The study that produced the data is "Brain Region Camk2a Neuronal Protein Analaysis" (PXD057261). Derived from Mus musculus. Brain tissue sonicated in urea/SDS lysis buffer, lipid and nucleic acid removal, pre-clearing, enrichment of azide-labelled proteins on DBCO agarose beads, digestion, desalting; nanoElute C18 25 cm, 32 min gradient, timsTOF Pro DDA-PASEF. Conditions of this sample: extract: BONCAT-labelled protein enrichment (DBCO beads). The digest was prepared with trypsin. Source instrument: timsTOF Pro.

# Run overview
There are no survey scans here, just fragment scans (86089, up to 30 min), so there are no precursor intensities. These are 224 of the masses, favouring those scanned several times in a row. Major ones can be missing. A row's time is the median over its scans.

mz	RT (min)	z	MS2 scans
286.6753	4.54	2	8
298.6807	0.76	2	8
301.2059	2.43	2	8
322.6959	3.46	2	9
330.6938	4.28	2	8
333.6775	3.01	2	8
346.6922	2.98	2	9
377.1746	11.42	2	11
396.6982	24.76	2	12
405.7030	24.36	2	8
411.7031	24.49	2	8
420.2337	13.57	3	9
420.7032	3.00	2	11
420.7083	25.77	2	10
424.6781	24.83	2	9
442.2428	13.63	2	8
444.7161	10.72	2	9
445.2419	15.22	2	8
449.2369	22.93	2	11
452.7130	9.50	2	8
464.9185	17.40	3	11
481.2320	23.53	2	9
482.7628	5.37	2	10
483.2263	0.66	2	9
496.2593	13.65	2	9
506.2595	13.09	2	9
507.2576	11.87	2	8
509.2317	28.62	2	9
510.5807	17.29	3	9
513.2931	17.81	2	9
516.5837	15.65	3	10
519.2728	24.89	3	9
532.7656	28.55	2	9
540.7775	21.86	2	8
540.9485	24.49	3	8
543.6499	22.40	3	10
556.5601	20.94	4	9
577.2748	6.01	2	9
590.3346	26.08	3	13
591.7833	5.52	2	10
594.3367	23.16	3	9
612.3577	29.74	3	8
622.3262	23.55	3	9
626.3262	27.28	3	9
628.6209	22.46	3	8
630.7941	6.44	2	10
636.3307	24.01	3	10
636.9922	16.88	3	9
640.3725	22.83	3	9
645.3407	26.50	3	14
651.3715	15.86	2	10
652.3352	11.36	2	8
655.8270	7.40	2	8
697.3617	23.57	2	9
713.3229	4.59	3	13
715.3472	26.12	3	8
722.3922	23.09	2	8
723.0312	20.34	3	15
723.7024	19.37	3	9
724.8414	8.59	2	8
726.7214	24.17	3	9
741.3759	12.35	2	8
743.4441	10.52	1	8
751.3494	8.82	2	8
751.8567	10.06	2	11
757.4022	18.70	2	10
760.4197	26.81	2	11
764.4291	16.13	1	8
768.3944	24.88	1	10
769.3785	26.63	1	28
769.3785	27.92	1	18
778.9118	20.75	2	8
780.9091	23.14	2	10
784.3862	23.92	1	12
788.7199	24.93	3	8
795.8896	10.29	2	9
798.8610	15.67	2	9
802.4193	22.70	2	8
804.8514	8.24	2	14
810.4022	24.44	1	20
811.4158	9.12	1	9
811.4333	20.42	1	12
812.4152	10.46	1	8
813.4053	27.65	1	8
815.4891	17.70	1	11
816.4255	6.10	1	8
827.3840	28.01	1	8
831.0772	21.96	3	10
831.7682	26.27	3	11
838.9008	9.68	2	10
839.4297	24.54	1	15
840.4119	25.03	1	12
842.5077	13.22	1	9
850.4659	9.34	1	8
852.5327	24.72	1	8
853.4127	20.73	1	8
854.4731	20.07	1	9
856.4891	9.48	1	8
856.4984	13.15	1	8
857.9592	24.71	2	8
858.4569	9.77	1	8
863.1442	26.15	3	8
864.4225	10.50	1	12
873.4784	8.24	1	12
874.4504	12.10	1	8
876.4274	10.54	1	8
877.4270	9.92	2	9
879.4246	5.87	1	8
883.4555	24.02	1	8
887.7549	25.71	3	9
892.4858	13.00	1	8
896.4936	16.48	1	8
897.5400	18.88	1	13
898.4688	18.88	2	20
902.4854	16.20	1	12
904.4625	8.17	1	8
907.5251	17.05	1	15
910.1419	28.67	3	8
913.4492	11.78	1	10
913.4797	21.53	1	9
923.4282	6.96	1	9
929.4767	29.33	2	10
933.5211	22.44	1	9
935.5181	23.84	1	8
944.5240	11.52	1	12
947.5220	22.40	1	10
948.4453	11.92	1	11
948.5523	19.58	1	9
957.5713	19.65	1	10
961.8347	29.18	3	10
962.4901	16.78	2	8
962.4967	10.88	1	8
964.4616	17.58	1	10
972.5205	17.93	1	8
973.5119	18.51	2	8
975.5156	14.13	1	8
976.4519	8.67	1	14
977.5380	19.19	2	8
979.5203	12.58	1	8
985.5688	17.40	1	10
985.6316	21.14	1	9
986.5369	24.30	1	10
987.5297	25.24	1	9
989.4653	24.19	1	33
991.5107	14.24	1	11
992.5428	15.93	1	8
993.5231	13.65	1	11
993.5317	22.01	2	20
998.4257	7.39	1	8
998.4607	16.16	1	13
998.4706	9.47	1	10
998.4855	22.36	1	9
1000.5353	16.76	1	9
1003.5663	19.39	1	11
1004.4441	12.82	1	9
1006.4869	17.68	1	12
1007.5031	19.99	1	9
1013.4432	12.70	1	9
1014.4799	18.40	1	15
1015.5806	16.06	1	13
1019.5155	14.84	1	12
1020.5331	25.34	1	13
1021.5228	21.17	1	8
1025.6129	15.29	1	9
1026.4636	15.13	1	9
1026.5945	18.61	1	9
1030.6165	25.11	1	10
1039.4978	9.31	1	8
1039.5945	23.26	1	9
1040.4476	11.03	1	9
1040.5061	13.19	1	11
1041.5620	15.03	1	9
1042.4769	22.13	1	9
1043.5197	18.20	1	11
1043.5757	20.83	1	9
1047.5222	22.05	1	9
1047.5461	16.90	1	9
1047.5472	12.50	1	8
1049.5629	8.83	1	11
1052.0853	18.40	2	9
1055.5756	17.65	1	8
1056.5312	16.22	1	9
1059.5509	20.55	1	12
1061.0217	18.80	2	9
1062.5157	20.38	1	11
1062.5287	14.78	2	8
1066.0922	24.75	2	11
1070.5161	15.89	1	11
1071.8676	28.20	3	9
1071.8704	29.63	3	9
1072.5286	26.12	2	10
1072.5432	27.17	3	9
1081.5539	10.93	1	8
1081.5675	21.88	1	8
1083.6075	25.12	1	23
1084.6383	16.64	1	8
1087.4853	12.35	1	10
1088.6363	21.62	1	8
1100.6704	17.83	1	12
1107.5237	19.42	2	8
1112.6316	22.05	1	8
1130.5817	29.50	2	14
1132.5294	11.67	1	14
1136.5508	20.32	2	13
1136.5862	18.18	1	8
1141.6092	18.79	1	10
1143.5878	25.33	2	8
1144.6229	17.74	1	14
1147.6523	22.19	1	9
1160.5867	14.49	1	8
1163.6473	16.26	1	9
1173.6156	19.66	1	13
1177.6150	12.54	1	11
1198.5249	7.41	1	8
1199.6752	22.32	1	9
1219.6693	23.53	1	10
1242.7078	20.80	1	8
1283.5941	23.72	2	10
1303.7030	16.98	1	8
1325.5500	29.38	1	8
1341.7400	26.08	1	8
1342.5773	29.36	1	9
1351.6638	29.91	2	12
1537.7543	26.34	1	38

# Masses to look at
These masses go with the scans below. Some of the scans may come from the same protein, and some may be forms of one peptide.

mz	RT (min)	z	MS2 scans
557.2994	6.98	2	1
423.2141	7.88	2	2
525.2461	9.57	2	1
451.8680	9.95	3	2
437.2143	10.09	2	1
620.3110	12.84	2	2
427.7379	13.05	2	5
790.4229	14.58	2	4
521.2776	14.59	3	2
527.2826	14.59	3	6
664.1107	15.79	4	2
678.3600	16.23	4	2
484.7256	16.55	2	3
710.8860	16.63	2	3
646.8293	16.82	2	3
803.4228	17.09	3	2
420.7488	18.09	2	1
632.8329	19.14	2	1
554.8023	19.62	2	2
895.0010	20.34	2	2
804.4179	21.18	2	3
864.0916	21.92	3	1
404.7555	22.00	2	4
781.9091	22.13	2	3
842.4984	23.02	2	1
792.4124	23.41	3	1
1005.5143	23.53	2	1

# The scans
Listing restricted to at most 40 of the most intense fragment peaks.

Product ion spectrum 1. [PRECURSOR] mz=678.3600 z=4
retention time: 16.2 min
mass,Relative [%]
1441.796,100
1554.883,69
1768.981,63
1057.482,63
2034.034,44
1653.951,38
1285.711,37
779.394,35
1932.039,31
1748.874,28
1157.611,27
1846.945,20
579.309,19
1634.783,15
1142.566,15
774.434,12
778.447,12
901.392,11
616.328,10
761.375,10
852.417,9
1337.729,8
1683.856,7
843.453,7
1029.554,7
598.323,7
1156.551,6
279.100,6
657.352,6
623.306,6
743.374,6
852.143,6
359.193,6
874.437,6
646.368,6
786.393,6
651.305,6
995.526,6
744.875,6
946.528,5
Peak annotations: {"y5": 646.368, "y6": 774.434, "y8": 946.528, "y10": 1157.611, "y10++": 579.309, "y11": 1285.711, "y13": 1441.796, "y14": 1554.883, "y15": 1653.951, "y16": 1768.981, "y17": 1932.039, "b5": 616.328, "b6": 779.394, "b8": 1057.482, "b9": 1156.551, "b5-H2O": 598.323, "b6-H2O": 761.375, "b15-NH3++": 874.437}
Proposed sequence: VK[+57.0215]ETTYYDVLGVKPNATQEELKK
Reliability: 45%
Could also be: VKE[+57.0215]TTYYDVLGVKPNATQEELKK (prob. 25%)
The doubt is over which residue is modified.

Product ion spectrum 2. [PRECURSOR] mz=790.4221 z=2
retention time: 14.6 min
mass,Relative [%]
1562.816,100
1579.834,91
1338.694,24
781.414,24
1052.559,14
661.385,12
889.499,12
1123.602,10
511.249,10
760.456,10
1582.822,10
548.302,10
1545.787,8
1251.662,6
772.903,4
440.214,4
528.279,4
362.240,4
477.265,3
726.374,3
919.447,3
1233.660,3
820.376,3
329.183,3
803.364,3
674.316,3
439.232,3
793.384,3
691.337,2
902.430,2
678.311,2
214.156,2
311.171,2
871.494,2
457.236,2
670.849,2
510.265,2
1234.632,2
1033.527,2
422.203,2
Peak annotations: {"y3": 362.240, "y4": 477.265, "y5": 548.302, "y6": 661.385, "y7": 760.456, "y8": 889.499, "y9": 1052.559, "y10": 1123.602, "y11": 1251.662, "y12": 1338.694, "b3": 329.183, "b4": 457.236, "b5": 528.279, "b6": 691.337, "b7": 820.376, "b8": 919.447, "y8-H2O": 871.494, "y11-H2O": 1233.660, "y11-NH3": 1234.632, "b3-H2O": 311.171, "b4-H2O": 439.232, "b4-NH3": 440.214, "b5-H2O": 510.265, "b5-NH3": 511.249, "b6-NH3": 674.316, "b7-NH3": 803.364, "b8-NH3": 902.430, "a2": 214.156, "precursor-H2O++": 781.414, "precursor": 1579.834}
Proposed sequence: QISQAYEVLADSKK
Reliability: 99%

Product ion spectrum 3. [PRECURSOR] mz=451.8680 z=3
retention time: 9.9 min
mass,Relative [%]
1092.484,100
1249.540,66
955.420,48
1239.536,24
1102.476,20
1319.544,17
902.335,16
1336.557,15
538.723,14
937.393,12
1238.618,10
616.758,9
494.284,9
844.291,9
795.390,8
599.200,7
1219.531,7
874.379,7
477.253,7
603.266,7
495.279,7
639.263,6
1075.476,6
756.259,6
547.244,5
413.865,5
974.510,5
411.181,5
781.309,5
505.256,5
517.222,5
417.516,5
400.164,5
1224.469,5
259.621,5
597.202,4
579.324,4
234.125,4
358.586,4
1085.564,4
Peak annotations: {"y3": 494.284, "y5": 795.390, "y6": 955.420, "y7": 1092.484, "y3-NH3": 477.253, "a2": 234.125, "int HC[+57.0215]WD": 599.200}
Proposed sequence: NFHC[+57.0215]WDYRR
Reliability: 99%

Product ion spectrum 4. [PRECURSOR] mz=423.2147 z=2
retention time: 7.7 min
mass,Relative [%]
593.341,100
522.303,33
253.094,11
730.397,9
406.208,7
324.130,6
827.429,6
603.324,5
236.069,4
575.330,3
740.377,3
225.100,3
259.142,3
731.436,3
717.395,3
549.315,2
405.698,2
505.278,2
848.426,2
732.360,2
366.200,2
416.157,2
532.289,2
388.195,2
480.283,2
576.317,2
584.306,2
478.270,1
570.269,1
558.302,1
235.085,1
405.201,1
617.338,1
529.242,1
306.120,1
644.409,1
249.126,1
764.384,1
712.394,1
Peak annotations: {"y4": 522.303, "y5": 593.341, "y6": 730.397, "b2": 253.094, "b3": 324.130, "b5": 570.269, "y2-NH3": 259.142, "y3-NH3": 406.208, "y4-NH3": 505.278, "y5-H2O": 575.330, "y5-NH3": 576.317, "y6-H2O": 712.394, "b2-H2O": 235.085, "b3-H2O": 306.120, "a2": 225.100}
Proposed sequence: DHAVFTR
Reliability: 99%

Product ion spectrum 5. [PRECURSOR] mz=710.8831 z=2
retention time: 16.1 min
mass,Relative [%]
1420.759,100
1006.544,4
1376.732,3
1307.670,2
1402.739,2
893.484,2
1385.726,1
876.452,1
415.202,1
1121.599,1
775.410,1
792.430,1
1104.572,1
Peak annotations: {"y7": 792.430, "y8": 893.484, "y9": 1006.544, "y10": 1121.599, "y11": 1307.670, "b3": 415.202, "y7-NH3": 775.410, "y8-NH3": 876.452, "y10-NH3": 1104.572, "precursor": 1420.759}
Proposed sequence: LWDLTTGTTTRR
Reliability: 90%

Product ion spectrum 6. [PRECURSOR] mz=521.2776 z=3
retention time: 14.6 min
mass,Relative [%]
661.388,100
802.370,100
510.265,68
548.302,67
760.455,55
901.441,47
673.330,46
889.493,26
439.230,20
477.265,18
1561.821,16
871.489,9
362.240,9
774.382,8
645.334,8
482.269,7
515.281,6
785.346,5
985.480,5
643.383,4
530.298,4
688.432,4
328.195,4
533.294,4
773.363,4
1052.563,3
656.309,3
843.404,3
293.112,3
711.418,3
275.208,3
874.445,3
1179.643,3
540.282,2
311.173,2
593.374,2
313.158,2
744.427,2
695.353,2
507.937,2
Relative to scan 2, this peptide measures about 18.02 Da lighter. The peaks in common include that scan's y3, y4, y5, y6, y7, y8 and y9. Moved by the same mass: scan 2's b3 to 311.173, b5 to 510.265, b6 to 673.330, b7 to 802.370, b8 to 901.441.
Peak annotations: {"y2": 275.208, "y3": 362.240, "y4": 477.265, "y5": 548.302, "y6": 661.388, "y7": 760.455, "y8": 889.493, "y9": 1052.563, "b3": 311.173, "b4": 439.230, "b5": 510.265, "b6": 673.330, "b7": 802.370, "b8": 901.441, "y5-H2O": 530.298, "y6-H2O": 643.383, "y8-H2O": 871.489, "b6-NH3": 656.309, "b7-NH3": 785.346, "a5": 482.269, "a6": 645.334, "a7": 774.382, "precursor": 1561.821, "int YE": 293.112}
Proposed sequence: QIS[-18.0106]QAYEVLADSKK
Reliability: 80%

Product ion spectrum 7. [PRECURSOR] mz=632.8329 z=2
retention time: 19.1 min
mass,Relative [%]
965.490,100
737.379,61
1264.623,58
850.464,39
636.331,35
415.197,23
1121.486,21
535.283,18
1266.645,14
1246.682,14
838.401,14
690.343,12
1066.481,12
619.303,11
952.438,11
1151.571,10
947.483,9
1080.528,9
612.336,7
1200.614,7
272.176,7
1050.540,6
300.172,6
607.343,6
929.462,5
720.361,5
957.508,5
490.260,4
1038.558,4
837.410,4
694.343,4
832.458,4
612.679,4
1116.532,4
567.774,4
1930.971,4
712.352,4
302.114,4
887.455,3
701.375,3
Relative to scan 5, the neutral mass is about 156.10 Da lighter. The peaks in common include scan 5's b3. Shifted by that mass: scan 5's y7 to 636.331 (y6 here), y8 to 737.379 (y7 here), y10 to 965.490 (y9 here), y11 to 1151.571 (y10 here).
Peak annotations: {"y5": 535.283, "y6": 636.331, "y7": 737.379, "y8": 850.464, "y9": 965.490, "y10": 1151.571, "b2": 300.172, "b3": 415.197, "y6-NH3": 619.303, "y8-H2O": 832.458, "y9-H2O": 947.483, "y10-NH3++": 567.774, "a2": 272.176, "int WD": 302.114}
Proposed sequence: LWDLTTGTTTR
Reliability: 99%

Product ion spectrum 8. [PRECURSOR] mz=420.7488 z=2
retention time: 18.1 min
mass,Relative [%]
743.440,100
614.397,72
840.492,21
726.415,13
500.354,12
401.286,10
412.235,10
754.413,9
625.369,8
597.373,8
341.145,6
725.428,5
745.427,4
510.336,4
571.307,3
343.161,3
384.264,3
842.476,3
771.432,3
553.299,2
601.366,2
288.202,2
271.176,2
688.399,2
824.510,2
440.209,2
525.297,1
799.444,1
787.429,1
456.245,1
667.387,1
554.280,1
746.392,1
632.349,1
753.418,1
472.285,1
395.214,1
Peak annotations: {"y2": 288.202, "y3": 401.286, "y4": 500.354, "y5": 614.397, "y6": 743.440, "b3": 341.145, "b4": 440.209, "b5": 553.299, "y2-NH3": 271.176, "y3-NH3": 384.264, "y5-NH3": 597.373, "y6-H2O": 725.428, "y6-NH3": 726.415, "precursor-NH3++": 412.235, "precursor": 840.492, "int ENV": 343.161, "int ENVL": 456.245}
Proposed sequence: PENVLLR
Reliability: 99%

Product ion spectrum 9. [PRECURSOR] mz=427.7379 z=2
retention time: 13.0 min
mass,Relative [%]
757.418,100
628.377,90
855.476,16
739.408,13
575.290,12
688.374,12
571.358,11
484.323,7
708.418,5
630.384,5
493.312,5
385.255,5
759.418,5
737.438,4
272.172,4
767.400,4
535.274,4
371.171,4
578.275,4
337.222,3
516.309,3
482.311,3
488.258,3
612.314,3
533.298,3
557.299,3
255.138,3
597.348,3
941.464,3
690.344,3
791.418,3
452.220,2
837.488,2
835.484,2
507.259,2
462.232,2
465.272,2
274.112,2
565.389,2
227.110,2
Peak annotations: no ion series assigned
Proposed sequence: unidentified

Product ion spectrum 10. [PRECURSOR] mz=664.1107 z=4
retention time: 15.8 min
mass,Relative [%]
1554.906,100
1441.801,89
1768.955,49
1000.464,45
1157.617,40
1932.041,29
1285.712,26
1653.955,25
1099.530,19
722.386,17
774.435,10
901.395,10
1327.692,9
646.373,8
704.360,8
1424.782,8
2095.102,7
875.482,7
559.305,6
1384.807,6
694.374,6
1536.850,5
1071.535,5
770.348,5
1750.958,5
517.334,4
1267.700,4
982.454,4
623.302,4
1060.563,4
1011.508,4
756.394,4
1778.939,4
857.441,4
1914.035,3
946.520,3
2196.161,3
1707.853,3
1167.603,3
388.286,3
Peak annotations: {"y4": 517.334, "y5": 646.373, "y6": 774.435, "y7": 875.482, "y8": 946.520, "y9": 1060.563, "y10": 1157.617, "y11": 1285.712, "y13": 1441.801, "y15": 1653.955, "y17": 1932.041, "y18": 2095.102, "y19": 2196.161, "b5": 559.305, "b8": 1000.464, "b9": 1099.530, "b16": 1778.939, "y11-H2O": 1267.700, "y13-NH3": 1424.782, "y16-H2O": 1750.958, "y17-H2O": 1914.035, "b6-H2O": 704.360, "b8-H2O": 982.454, "a9": 1071.535}
Proposed sequence: VKETTYYDVLGVKPNATQEELKK
Reliability: 99%

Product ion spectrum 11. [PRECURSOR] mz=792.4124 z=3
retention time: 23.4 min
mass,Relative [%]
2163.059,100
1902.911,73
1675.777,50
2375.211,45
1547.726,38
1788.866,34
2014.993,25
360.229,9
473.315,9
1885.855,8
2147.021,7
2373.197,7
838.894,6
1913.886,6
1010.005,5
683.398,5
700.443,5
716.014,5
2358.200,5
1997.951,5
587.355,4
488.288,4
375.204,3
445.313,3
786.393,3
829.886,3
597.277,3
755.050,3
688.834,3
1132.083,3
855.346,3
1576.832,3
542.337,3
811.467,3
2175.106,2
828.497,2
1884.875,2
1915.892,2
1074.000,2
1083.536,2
Peak annotations: {"y11++": 688.834, "y13": 1547.726, "y14": 1675.777, "y15": 1788.866, "y16": 1902.911, "y18": 2163.059, "b3": 360.229, "b4": 473.315, "b5": 587.355, "b6": 700.443, "b7": 828.497, "y14-NH3++": 829.886, "b7-NH3": 811.467, "precursor": 2375.211, "int FLN": 375.204, "int FLNL": 488.288}
Proposed sequence: LVFLNLQGNSLC[+57.0215]QEEGIRER
Reliability: 90%

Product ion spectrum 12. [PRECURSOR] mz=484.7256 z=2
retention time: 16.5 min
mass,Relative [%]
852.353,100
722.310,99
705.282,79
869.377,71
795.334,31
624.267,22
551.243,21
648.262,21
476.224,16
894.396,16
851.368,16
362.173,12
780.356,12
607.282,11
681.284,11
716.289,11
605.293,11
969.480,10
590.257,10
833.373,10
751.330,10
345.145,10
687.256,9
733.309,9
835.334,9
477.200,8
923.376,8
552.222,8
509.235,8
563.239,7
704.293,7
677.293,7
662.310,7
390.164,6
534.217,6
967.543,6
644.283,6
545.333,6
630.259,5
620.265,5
Peak annotations: {"y5": 607.282, "y6": 722.310, "y7": 869.377, "b3": 362.173, "b4": 477.200, "b5": 605.293, "b6": 662.310, "y5-NH3": 590.257, "y6-H2O": 704.293, "y6-NH3": 705.282, "y7-H2O": 851.368, "y7-NH3": 852.353}
Proposed sequence: VFS[+27.9949]DKGC[+57.0215]K
Reliability: 90%

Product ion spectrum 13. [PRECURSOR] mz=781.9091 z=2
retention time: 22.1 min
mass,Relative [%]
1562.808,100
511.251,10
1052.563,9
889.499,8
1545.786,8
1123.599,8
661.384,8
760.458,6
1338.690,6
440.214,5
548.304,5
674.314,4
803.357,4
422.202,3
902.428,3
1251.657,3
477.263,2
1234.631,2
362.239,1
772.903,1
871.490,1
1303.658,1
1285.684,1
Against scan 2, this peptide measures about 17.03 Da lighter. Recurring here: that scan's y5, y6, y7, y8, y9, y10, y11 and y12. Moved by the same mass: scan 2's b4 to 440.214, b5 to 511.251, b6 to 674.314, b7 to 803.357, b8 to 902.428.
Peak annotations: {"y3": 362.239, "y4": 477.263, "y5": 548.304, "y6": 661.384, "y7": 760.458, "y8": 889.499, "y9": 1052.563, "y10": 1123.599, "y11": 1251.657, "y12": 1338.690, "b4": 440.214, "b5": 511.251, "b6": 674.314, "b7": 803.357, "b8": 902.428, "y8-H2O": 871.490, "y11-NH3": 1234.631, "b4-H2O": 422.202, "precursor-H2O++": 772.903, "precursor": 1562.808}
Proposed sequence: [-17.0265]-QISQAYEVLADSKK
Reliability: 99%

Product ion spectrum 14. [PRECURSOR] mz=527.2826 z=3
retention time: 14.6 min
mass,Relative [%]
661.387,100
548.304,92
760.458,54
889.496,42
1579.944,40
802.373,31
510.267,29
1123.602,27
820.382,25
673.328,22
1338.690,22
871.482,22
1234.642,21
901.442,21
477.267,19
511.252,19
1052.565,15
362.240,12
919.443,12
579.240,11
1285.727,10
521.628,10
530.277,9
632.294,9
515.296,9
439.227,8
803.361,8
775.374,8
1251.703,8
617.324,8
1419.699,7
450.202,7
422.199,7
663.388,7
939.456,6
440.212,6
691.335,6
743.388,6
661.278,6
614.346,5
The same neutral mass as scan 2, at another charge and at about the same time. Shared peaks include scan 2's y4, y5, y6, y7, y8, y9, y10 and y12.
Peak annotations: {"y3": 362.240, "y4": 477.267, "y5": 548.304, "y6": 661.387, "y7": 760.458, "y8": 889.496, "y9": 1052.565, "y10": 1123.602, "y12": 1338.690, "b6": 691.335, "b7": 820.382, "b8": 919.443, "y8-H2O": 871.482, "y11-NH3": 1234.642, "y11-H2O++": 617.324, "b4-H2O": 439.227, "b4-NH3": 440.212, "b5-H2O": 510.267, "b5-NH3": 511.252, "b6-H2O": 673.328, "b7-H2O": 802.373, "b7-NH3": 803.361, "b8-H2O": 901.442, "int SQAY": 450.202}
Proposed sequence: QISQAYEVLADSKK
Reliability: 99%

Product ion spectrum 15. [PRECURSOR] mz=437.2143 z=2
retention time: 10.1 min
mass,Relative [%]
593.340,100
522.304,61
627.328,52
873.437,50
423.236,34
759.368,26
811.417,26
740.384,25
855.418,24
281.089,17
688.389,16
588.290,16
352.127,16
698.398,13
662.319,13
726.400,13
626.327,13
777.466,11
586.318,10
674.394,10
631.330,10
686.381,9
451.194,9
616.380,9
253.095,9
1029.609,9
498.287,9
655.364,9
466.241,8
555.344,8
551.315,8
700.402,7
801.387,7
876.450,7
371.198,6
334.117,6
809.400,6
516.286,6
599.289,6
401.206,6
Compared with scan 4, the neutral mass is about 28.00 Da heavier. The peaks in common include that scan's y4 and y5. Shifted by that mass: scan 4's b2 to 281.089, b3 to 352.127.
Peak annotations: {"y3": 423.236, "y4": 522.304, "y5": 593.340, "b2": 281.089, "b3": 352.127, "b4": 451.194, "b3-H2O": 334.117, "a2": 253.095}
Proposed sequence: [+27.9949]-DHAVFTR
Reliability: 55%

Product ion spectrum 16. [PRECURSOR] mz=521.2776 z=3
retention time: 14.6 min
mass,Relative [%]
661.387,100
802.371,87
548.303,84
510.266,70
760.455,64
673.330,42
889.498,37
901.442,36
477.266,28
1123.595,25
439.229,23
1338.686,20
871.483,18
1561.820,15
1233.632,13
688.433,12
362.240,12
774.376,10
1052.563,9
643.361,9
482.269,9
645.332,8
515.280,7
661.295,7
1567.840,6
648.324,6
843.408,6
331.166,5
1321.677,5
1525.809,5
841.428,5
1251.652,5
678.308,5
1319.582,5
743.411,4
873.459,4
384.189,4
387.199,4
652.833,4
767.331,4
Against scan 14, the neutral mass is about 18.01 Da lighter. Shared peaks include that scan's y3, y4, y5, y6, y7, y8, y9 and y10. Shifted by that mass: scan 14's b6 to 673.330, b7 to 802.371, b8 to 901.442.
Peak annotations: {"y3": 362.240, "y4": 477.266, "y5": 548.303, "y6": 661.387, "y7": 760.455, "y8": 889.498, "y9": 1052.563, "y10": 1123.595, "y11": 1251.652, "b4": 439.229, "b5": 510.266, "b6": 673.330, "b7": 802.371, "b8": 901.442, "y8-H2O": 871.483, "a5": 482.269, "a6": 645.332, "a7": 774.376, "precursor-H2O+++": 515.280, "precursor": 1561.820}
Proposed sequence: QIS[-18.0106]QAYEVLADSKK
Reliability: 75%

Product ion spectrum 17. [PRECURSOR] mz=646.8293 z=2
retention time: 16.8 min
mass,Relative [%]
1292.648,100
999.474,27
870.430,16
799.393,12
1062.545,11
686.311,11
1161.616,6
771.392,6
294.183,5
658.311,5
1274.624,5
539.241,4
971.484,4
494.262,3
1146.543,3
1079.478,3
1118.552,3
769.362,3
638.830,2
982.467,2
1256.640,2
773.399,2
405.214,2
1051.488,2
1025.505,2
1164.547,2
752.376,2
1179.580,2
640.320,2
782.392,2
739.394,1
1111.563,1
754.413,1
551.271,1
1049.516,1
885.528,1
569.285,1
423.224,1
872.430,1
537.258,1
Peak annotations: {"y2": 294.183, "y4": 494.262, "y10": 1164.547, "b7": 799.393, "b9": 999.474, "b10": 1146.543, "a9": 971.484, "a10": 1118.552, "precursor": 1292.648}
Proposed sequence: KLAHAM[+15.9949]MEAFK
Reliability: 40%
Could also be: KLAHAMM[+15.9949]EAFK (prob. 30%); KLAHAM[+15.9949]MAEFK (prob. 25%)

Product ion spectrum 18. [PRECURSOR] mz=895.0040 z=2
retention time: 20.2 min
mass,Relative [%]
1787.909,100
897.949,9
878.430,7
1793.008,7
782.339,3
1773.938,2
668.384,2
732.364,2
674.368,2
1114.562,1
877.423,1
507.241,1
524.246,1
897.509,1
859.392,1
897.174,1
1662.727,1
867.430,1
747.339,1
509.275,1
Peak annotations: no ion series assigned
Proposed sequence: no reliable match

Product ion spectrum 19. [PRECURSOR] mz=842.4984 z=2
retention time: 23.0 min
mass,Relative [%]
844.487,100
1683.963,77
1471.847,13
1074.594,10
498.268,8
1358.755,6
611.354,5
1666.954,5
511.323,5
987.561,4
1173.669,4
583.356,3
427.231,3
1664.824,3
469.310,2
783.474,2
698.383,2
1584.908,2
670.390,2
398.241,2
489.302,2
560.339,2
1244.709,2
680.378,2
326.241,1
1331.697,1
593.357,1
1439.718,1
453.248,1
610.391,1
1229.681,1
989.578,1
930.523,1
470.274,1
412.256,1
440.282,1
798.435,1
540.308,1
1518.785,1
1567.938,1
Peak annotations: {"y4": 469.310, "y5": 583.356, "y6": 670.390, "y7": 783.474, "y8": 930.523, "y9": 987.561, "y10": 1074.594, "y11": 1173.669, "y12": 1244.709, "y13": 1358.755, "y14": 1471.847, "y15": 1584.908, "b3": 326.241, "b4": 440.282, "b5": 511.323, "b6": 610.391, "b6-NH3": 593.357, "int LNAV": 398.241, "int ILNA": 412.256, "int SNPK": 427.231}
Proposed sequence: VILNAVSGFLSNPKPK
Reliability: 99%

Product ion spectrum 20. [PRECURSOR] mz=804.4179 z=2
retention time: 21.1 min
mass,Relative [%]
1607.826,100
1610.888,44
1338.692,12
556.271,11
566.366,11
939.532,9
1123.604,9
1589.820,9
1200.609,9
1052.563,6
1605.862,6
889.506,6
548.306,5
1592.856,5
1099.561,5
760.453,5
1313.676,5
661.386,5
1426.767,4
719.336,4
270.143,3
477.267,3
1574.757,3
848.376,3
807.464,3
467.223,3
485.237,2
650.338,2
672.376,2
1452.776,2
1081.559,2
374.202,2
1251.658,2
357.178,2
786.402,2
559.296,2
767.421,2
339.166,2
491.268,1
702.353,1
Against scan 2, this peptide measures about 27.99 Da heavier. Shared peaks include scan 2's y5, y6, y7, y8, y9, y10, y11 and y12. Shifted by that mass: that scan's b3 to 357.178, b4 to 485.237, b5 to 556.271, b6 to 719.336, b7 to 848.376.
Peak annotations: {"y4": 477.267, "y5": 548.306, "y6": 661.386, "y7": 760.453, "y8": 889.506, "y9": 1052.563, "y10": 1123.604, "y11": 1251.658, "y12": 1338.692, "b2": 270.143, "b3": 357.178, "b4": 485.237, "b5": 556.271, "b6": 719.336, "b7": 848.376, "b3-H2O": 339.166, "b4-H2O": 467.223, "precursor": 1607.826}
Proposed sequence: [+27.9949]-QISQAYEVLADSKK
Reliability: 90%

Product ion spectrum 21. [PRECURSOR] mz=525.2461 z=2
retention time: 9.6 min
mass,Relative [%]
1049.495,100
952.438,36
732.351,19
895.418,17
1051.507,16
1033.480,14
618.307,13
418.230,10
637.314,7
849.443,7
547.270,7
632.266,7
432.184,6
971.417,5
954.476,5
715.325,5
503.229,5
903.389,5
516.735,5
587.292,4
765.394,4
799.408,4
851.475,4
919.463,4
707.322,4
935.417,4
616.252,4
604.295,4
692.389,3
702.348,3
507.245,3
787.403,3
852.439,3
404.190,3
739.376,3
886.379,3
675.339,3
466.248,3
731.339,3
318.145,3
Peak annotations: {"y4": 418.230, "y5": 547.270, "y6": 618.307, "y7": 732.351, "y8": 895.418, "y9": 952.438, "b3": 318.145, "b4": 432.184, "b5": 503.229, "b6": 632.266, "b7": 731.339, "b9": 903.389, "y7-NH3": 715.325, "y9-NH3": 935.417, "a4": 404.190, "precursor-NH3++": 516.735, "precursor": 1049.495}
Proposed sequence: PGYNAEVGDK
Reliability: 99%

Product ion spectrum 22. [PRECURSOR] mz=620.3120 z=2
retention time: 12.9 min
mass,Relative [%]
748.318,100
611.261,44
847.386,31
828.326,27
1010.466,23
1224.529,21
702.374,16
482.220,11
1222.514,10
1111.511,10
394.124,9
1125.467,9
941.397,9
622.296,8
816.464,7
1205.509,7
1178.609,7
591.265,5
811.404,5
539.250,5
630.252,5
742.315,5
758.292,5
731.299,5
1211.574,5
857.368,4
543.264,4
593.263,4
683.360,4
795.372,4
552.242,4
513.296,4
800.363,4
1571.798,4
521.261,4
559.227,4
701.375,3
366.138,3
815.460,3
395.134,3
Peak annotations: {"y3": 482.220, "y4": 539.250, "y7": 828.326, "y8": 941.397, "y10": 1111.511, "b7": 701.375, "b7-H2O": 683.360}
Proposed sequence: KGLISSDGFC[+57.0215]R
Reliability: 99%
Apparently also in the isolation window: DDYVHEFC[+57.0215]R, 2+, precursor 620.76. Ions: b3 394.124, y4 611.261, b5 630.252, y5 748.318, y6 847.386, y8 1125.467

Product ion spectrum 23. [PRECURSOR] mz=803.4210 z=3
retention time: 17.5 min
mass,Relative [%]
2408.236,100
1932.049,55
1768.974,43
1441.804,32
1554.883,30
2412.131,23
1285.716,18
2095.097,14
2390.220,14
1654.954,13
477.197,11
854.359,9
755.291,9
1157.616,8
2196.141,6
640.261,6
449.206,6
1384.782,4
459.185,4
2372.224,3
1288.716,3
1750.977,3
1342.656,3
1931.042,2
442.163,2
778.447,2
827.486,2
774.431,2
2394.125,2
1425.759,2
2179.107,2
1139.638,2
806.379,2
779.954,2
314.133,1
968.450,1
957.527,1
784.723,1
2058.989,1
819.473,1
Against scan 10, the neutral mass is about 245.17 Da lighter. Shared peaks include scan 10's y6, y10, y11, y13, y17, y18 and y19. Shifted by that mass: that scan's b5 to 314.133 (b3 here), b8 to 755.291 (b6 here), b9 to 854.359 (b7 here).
Peak annotations: {"y6": 774.431, "y10": 1157.616, "y11": 1285.716, "y12": 1384.782, "y13": 1441.804, "y14": 1554.883, "y15++": 827.486, "y16": 1768.974, "y17": 1932.049, "y18": 2095.097, "y19": 2196.141, "b3": 314.133, "b4": 477.197, "b5": 640.261, "b6": 755.291, "b7": 854.359, "y16-H2O": 1750.977, "y17-H2O++": 957.527, "y19-NH3": 2179.107, "b4-H2O": 459.185, "a4": 449.206, "precursor": 2408.236, "int YYD": 442.163}
Proposed sequence: [-18.0106]-ETTYYDVLGVKPNATQEELKK
Reliability: 60%

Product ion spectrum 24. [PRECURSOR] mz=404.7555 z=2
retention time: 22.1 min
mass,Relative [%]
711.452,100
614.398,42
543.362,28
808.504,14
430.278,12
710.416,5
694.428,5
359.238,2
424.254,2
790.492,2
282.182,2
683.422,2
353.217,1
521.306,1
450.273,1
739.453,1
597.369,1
Peak annotations: {"y3": 359.238, "y4": 430.278, "y5": 543.362, "y6": 614.398, "y7": 711.452, "b5": 450.273, "b6": 521.306, "y6-NH3": 597.369, "y7-NH3": 694.428, "precursor": 808.504, "int PAL": 282.182, "int PALA": 353.217, "int PALAA": 424.254}
Proposed sequence: PPALAALR
Reliability: 99%

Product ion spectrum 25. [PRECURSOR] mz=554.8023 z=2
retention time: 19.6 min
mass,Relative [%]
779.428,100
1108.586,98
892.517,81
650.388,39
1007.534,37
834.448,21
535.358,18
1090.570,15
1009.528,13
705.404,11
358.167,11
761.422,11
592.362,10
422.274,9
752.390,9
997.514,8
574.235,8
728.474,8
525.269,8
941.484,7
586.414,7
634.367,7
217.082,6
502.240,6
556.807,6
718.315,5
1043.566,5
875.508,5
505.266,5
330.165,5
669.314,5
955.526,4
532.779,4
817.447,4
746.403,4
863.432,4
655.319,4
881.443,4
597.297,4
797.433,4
Peak annotations: {"y3": 422.274, "y4": 535.358, "y5": 650.388, "y6": 779.428, "y7": 892.517, "y8": 1007.534, "b2": 217.082, "b3": 330.165, "b5": 574.235, "y6-H2O": 761.422, "b6-H2O": 669.314, "precursor": 1108.586}
Proposed sequence: TDIEDLFKK
Reliability: 99%

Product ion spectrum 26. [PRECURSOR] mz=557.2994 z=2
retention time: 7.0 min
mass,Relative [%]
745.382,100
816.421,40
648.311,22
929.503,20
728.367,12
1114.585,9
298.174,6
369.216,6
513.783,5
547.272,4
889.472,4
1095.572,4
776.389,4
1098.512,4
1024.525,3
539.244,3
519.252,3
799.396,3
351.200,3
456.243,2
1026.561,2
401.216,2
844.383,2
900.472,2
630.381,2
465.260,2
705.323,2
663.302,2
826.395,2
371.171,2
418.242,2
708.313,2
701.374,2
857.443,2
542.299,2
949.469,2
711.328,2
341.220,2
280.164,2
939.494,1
Peak annotations: {"y3": 418.242, "y6": 745.382, "y7": 816.421, "y8": 929.503, "y8++": 465.260, "y9": 1026.561, "y9++": 513.783, "b3": 298.174, "b4": 369.216, "b9": 939.494, "y3-NH3": 401.216, "y6-NH3": 728.367, "y7-NH3": 799.396, "y8-H2O++": 456.243, "b3-H2O": 280.164, "b4-H2O": 351.200, "a4": 341.220}
Proposed sequence: SPLAPTEKDR
Reliability: 99%

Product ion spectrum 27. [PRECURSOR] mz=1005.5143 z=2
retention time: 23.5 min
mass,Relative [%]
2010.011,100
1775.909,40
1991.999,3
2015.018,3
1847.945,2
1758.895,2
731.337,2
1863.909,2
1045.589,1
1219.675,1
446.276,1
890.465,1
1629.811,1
Peak annotations: {"y3": 446.276, "y8": 1045.589, "y15": 1775.909, "b16": 1863.909, "y15-NH3": 1758.895, "precursor": 2010.011}
Proposed sequence: YAPGYNAEVGDKWIWLK
Reliability: 90%

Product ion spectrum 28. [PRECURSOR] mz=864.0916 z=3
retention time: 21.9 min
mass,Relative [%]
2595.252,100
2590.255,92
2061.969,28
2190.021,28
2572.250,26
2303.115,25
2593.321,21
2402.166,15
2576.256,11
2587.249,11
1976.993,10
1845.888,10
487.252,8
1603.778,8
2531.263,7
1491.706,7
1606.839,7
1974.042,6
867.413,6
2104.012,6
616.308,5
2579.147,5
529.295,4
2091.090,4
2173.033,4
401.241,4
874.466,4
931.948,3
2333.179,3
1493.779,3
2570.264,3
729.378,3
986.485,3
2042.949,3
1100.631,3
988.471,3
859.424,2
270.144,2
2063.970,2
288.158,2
Peak annotations: {"y4": 487.252, "y6": 729.378, "y8": 986.485, "y13": 1603.778, "y15": 1845.888, "y17": 2061.969, "y18": 2190.021, "y19": 2303.115, "y20": 2402.166, "b3": 288.158, "b4": 401.241, "b5": 529.295, "b13": 1491.706, "b18": 2104.012, "y18-NH3": 2173.033, "b3-H2O": 270.144, "precursor": 2590.255}
Proposed sequence: STVLQSELESC[+57.0215]KELQELEPENK
Reliability: 90%

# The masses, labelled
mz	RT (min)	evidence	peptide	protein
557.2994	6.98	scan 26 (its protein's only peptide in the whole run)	SPLAPTEKDR	Lpgat1 (rests on one peptide)
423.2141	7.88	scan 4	DHAVFTR	Dnaja1
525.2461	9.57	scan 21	PGYNAEVGDK	Ndufa10
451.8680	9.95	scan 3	NFHC[+57.0215]WDYRR	Rabggta
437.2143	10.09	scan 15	[+27.9949]-DHAVFTR (uncertain)	Dnaja1, if the peptide is right
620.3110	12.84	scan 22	KGLISSDGFC[+57.0215]R	Plcb4
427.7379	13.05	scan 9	not assigned	-
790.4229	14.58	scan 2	QISQAYEVLADSKK	Dnaja1
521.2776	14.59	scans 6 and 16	QIS[-18.0106]QAYEVLADSKK (uncertain)	Dnaja1, if the peptide is right
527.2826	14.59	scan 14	QISQAYEVLADSKK	Dnaja1
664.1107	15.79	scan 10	VKETTYYDVLGVKPNATQEELKK	Dnaja1
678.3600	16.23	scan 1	VK[+57.0215]ETTYYDVLGVKPNATQEELKK (only a guess)	Dnaja1, if the peptide is right
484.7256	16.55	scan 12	VFS[+27.9949]DKGC[+57.0215]K	Tor1a
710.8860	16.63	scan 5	LWDLTTGTTTRR	Rack1
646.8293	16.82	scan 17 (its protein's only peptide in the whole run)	KLAHAM[+15.9949]MEAFK (only a guess)	Pid1, if the peptide is right (rests on one peptide)
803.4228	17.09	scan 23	[-18.0106]-ETTYYDVLGVKPNATQEELKK (uncertain)	Dnaja1, if the peptide is right
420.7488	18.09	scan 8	PENVLLR	Rabggta
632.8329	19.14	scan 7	LWDLTTGTTTR	Rack1
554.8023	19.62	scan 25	TDIEDLFKK	Plcb4
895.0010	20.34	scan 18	not assigned	-
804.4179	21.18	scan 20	[+27.9949]-QISQAYEVLADSKK	Dnaja1
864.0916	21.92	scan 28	STVLQSELESC[+57.0215]KELQELEPENK	Rabggta
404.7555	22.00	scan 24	PPALAALR	Rabggta
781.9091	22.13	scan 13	[-17.0265]-QISQAYEVLADSKK	Dnaja1
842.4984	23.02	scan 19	VILNAVSGFLSNPKPK	Tor1a
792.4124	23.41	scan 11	LVFLNLQGNSLC[+57.0215]QEEGIRER	Rabggta
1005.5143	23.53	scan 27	YAPGYNAEVGDKWIWLK	Ndufa10

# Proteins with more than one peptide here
- Scans 2, 4, 10, 13, 14 and 20: 3 peptides of DnaJ homolog subfamily A member 1 (Dnaja1, P63037). These scans cover residues 2-24, 47-60 and 247-253 of its 397 residues. Scans 1, 6, 15, 16 and 23 may belong here too.
- Scans 3, 8, 11, 24 and 28: 5 peptides of Geranylgeranyl transferase type-2 subunit alpha (Rabggta, Q9JHK4). These scans cover residues 142-150, 204-210, 361-382, 479-486 and 535-554 of its 567 residues.
- Scans 5 and 7: 2 peptides of Small ribosomal subunit protein RACK1 (Rack1, P68040). These scans cover residues 89-100 of its 317 residues.
- Scans 12 and 19: 2 peptides of Torsin-1A (Tor1a, Q9ER39). These scans cover residues 79-94 and 314-321 of its 333 residues.
- Scans 21 and 27: 2 peptides of NADH dehydrogenase [ubiquinone] 1 alpha subcomplex subunit 10, mitochondrial (Ndufa10, Q99LC3). These scans cover residues 339-355 of its 355 residues.
- Scans 22 and 25: 2 peptides of 1-phosphatidylinositol 4,5-bisphosphate phosphodiesterase (Plcb4, Q91UZ1). These scans cover residues 220-228 and 284-294 of its 1175 residues.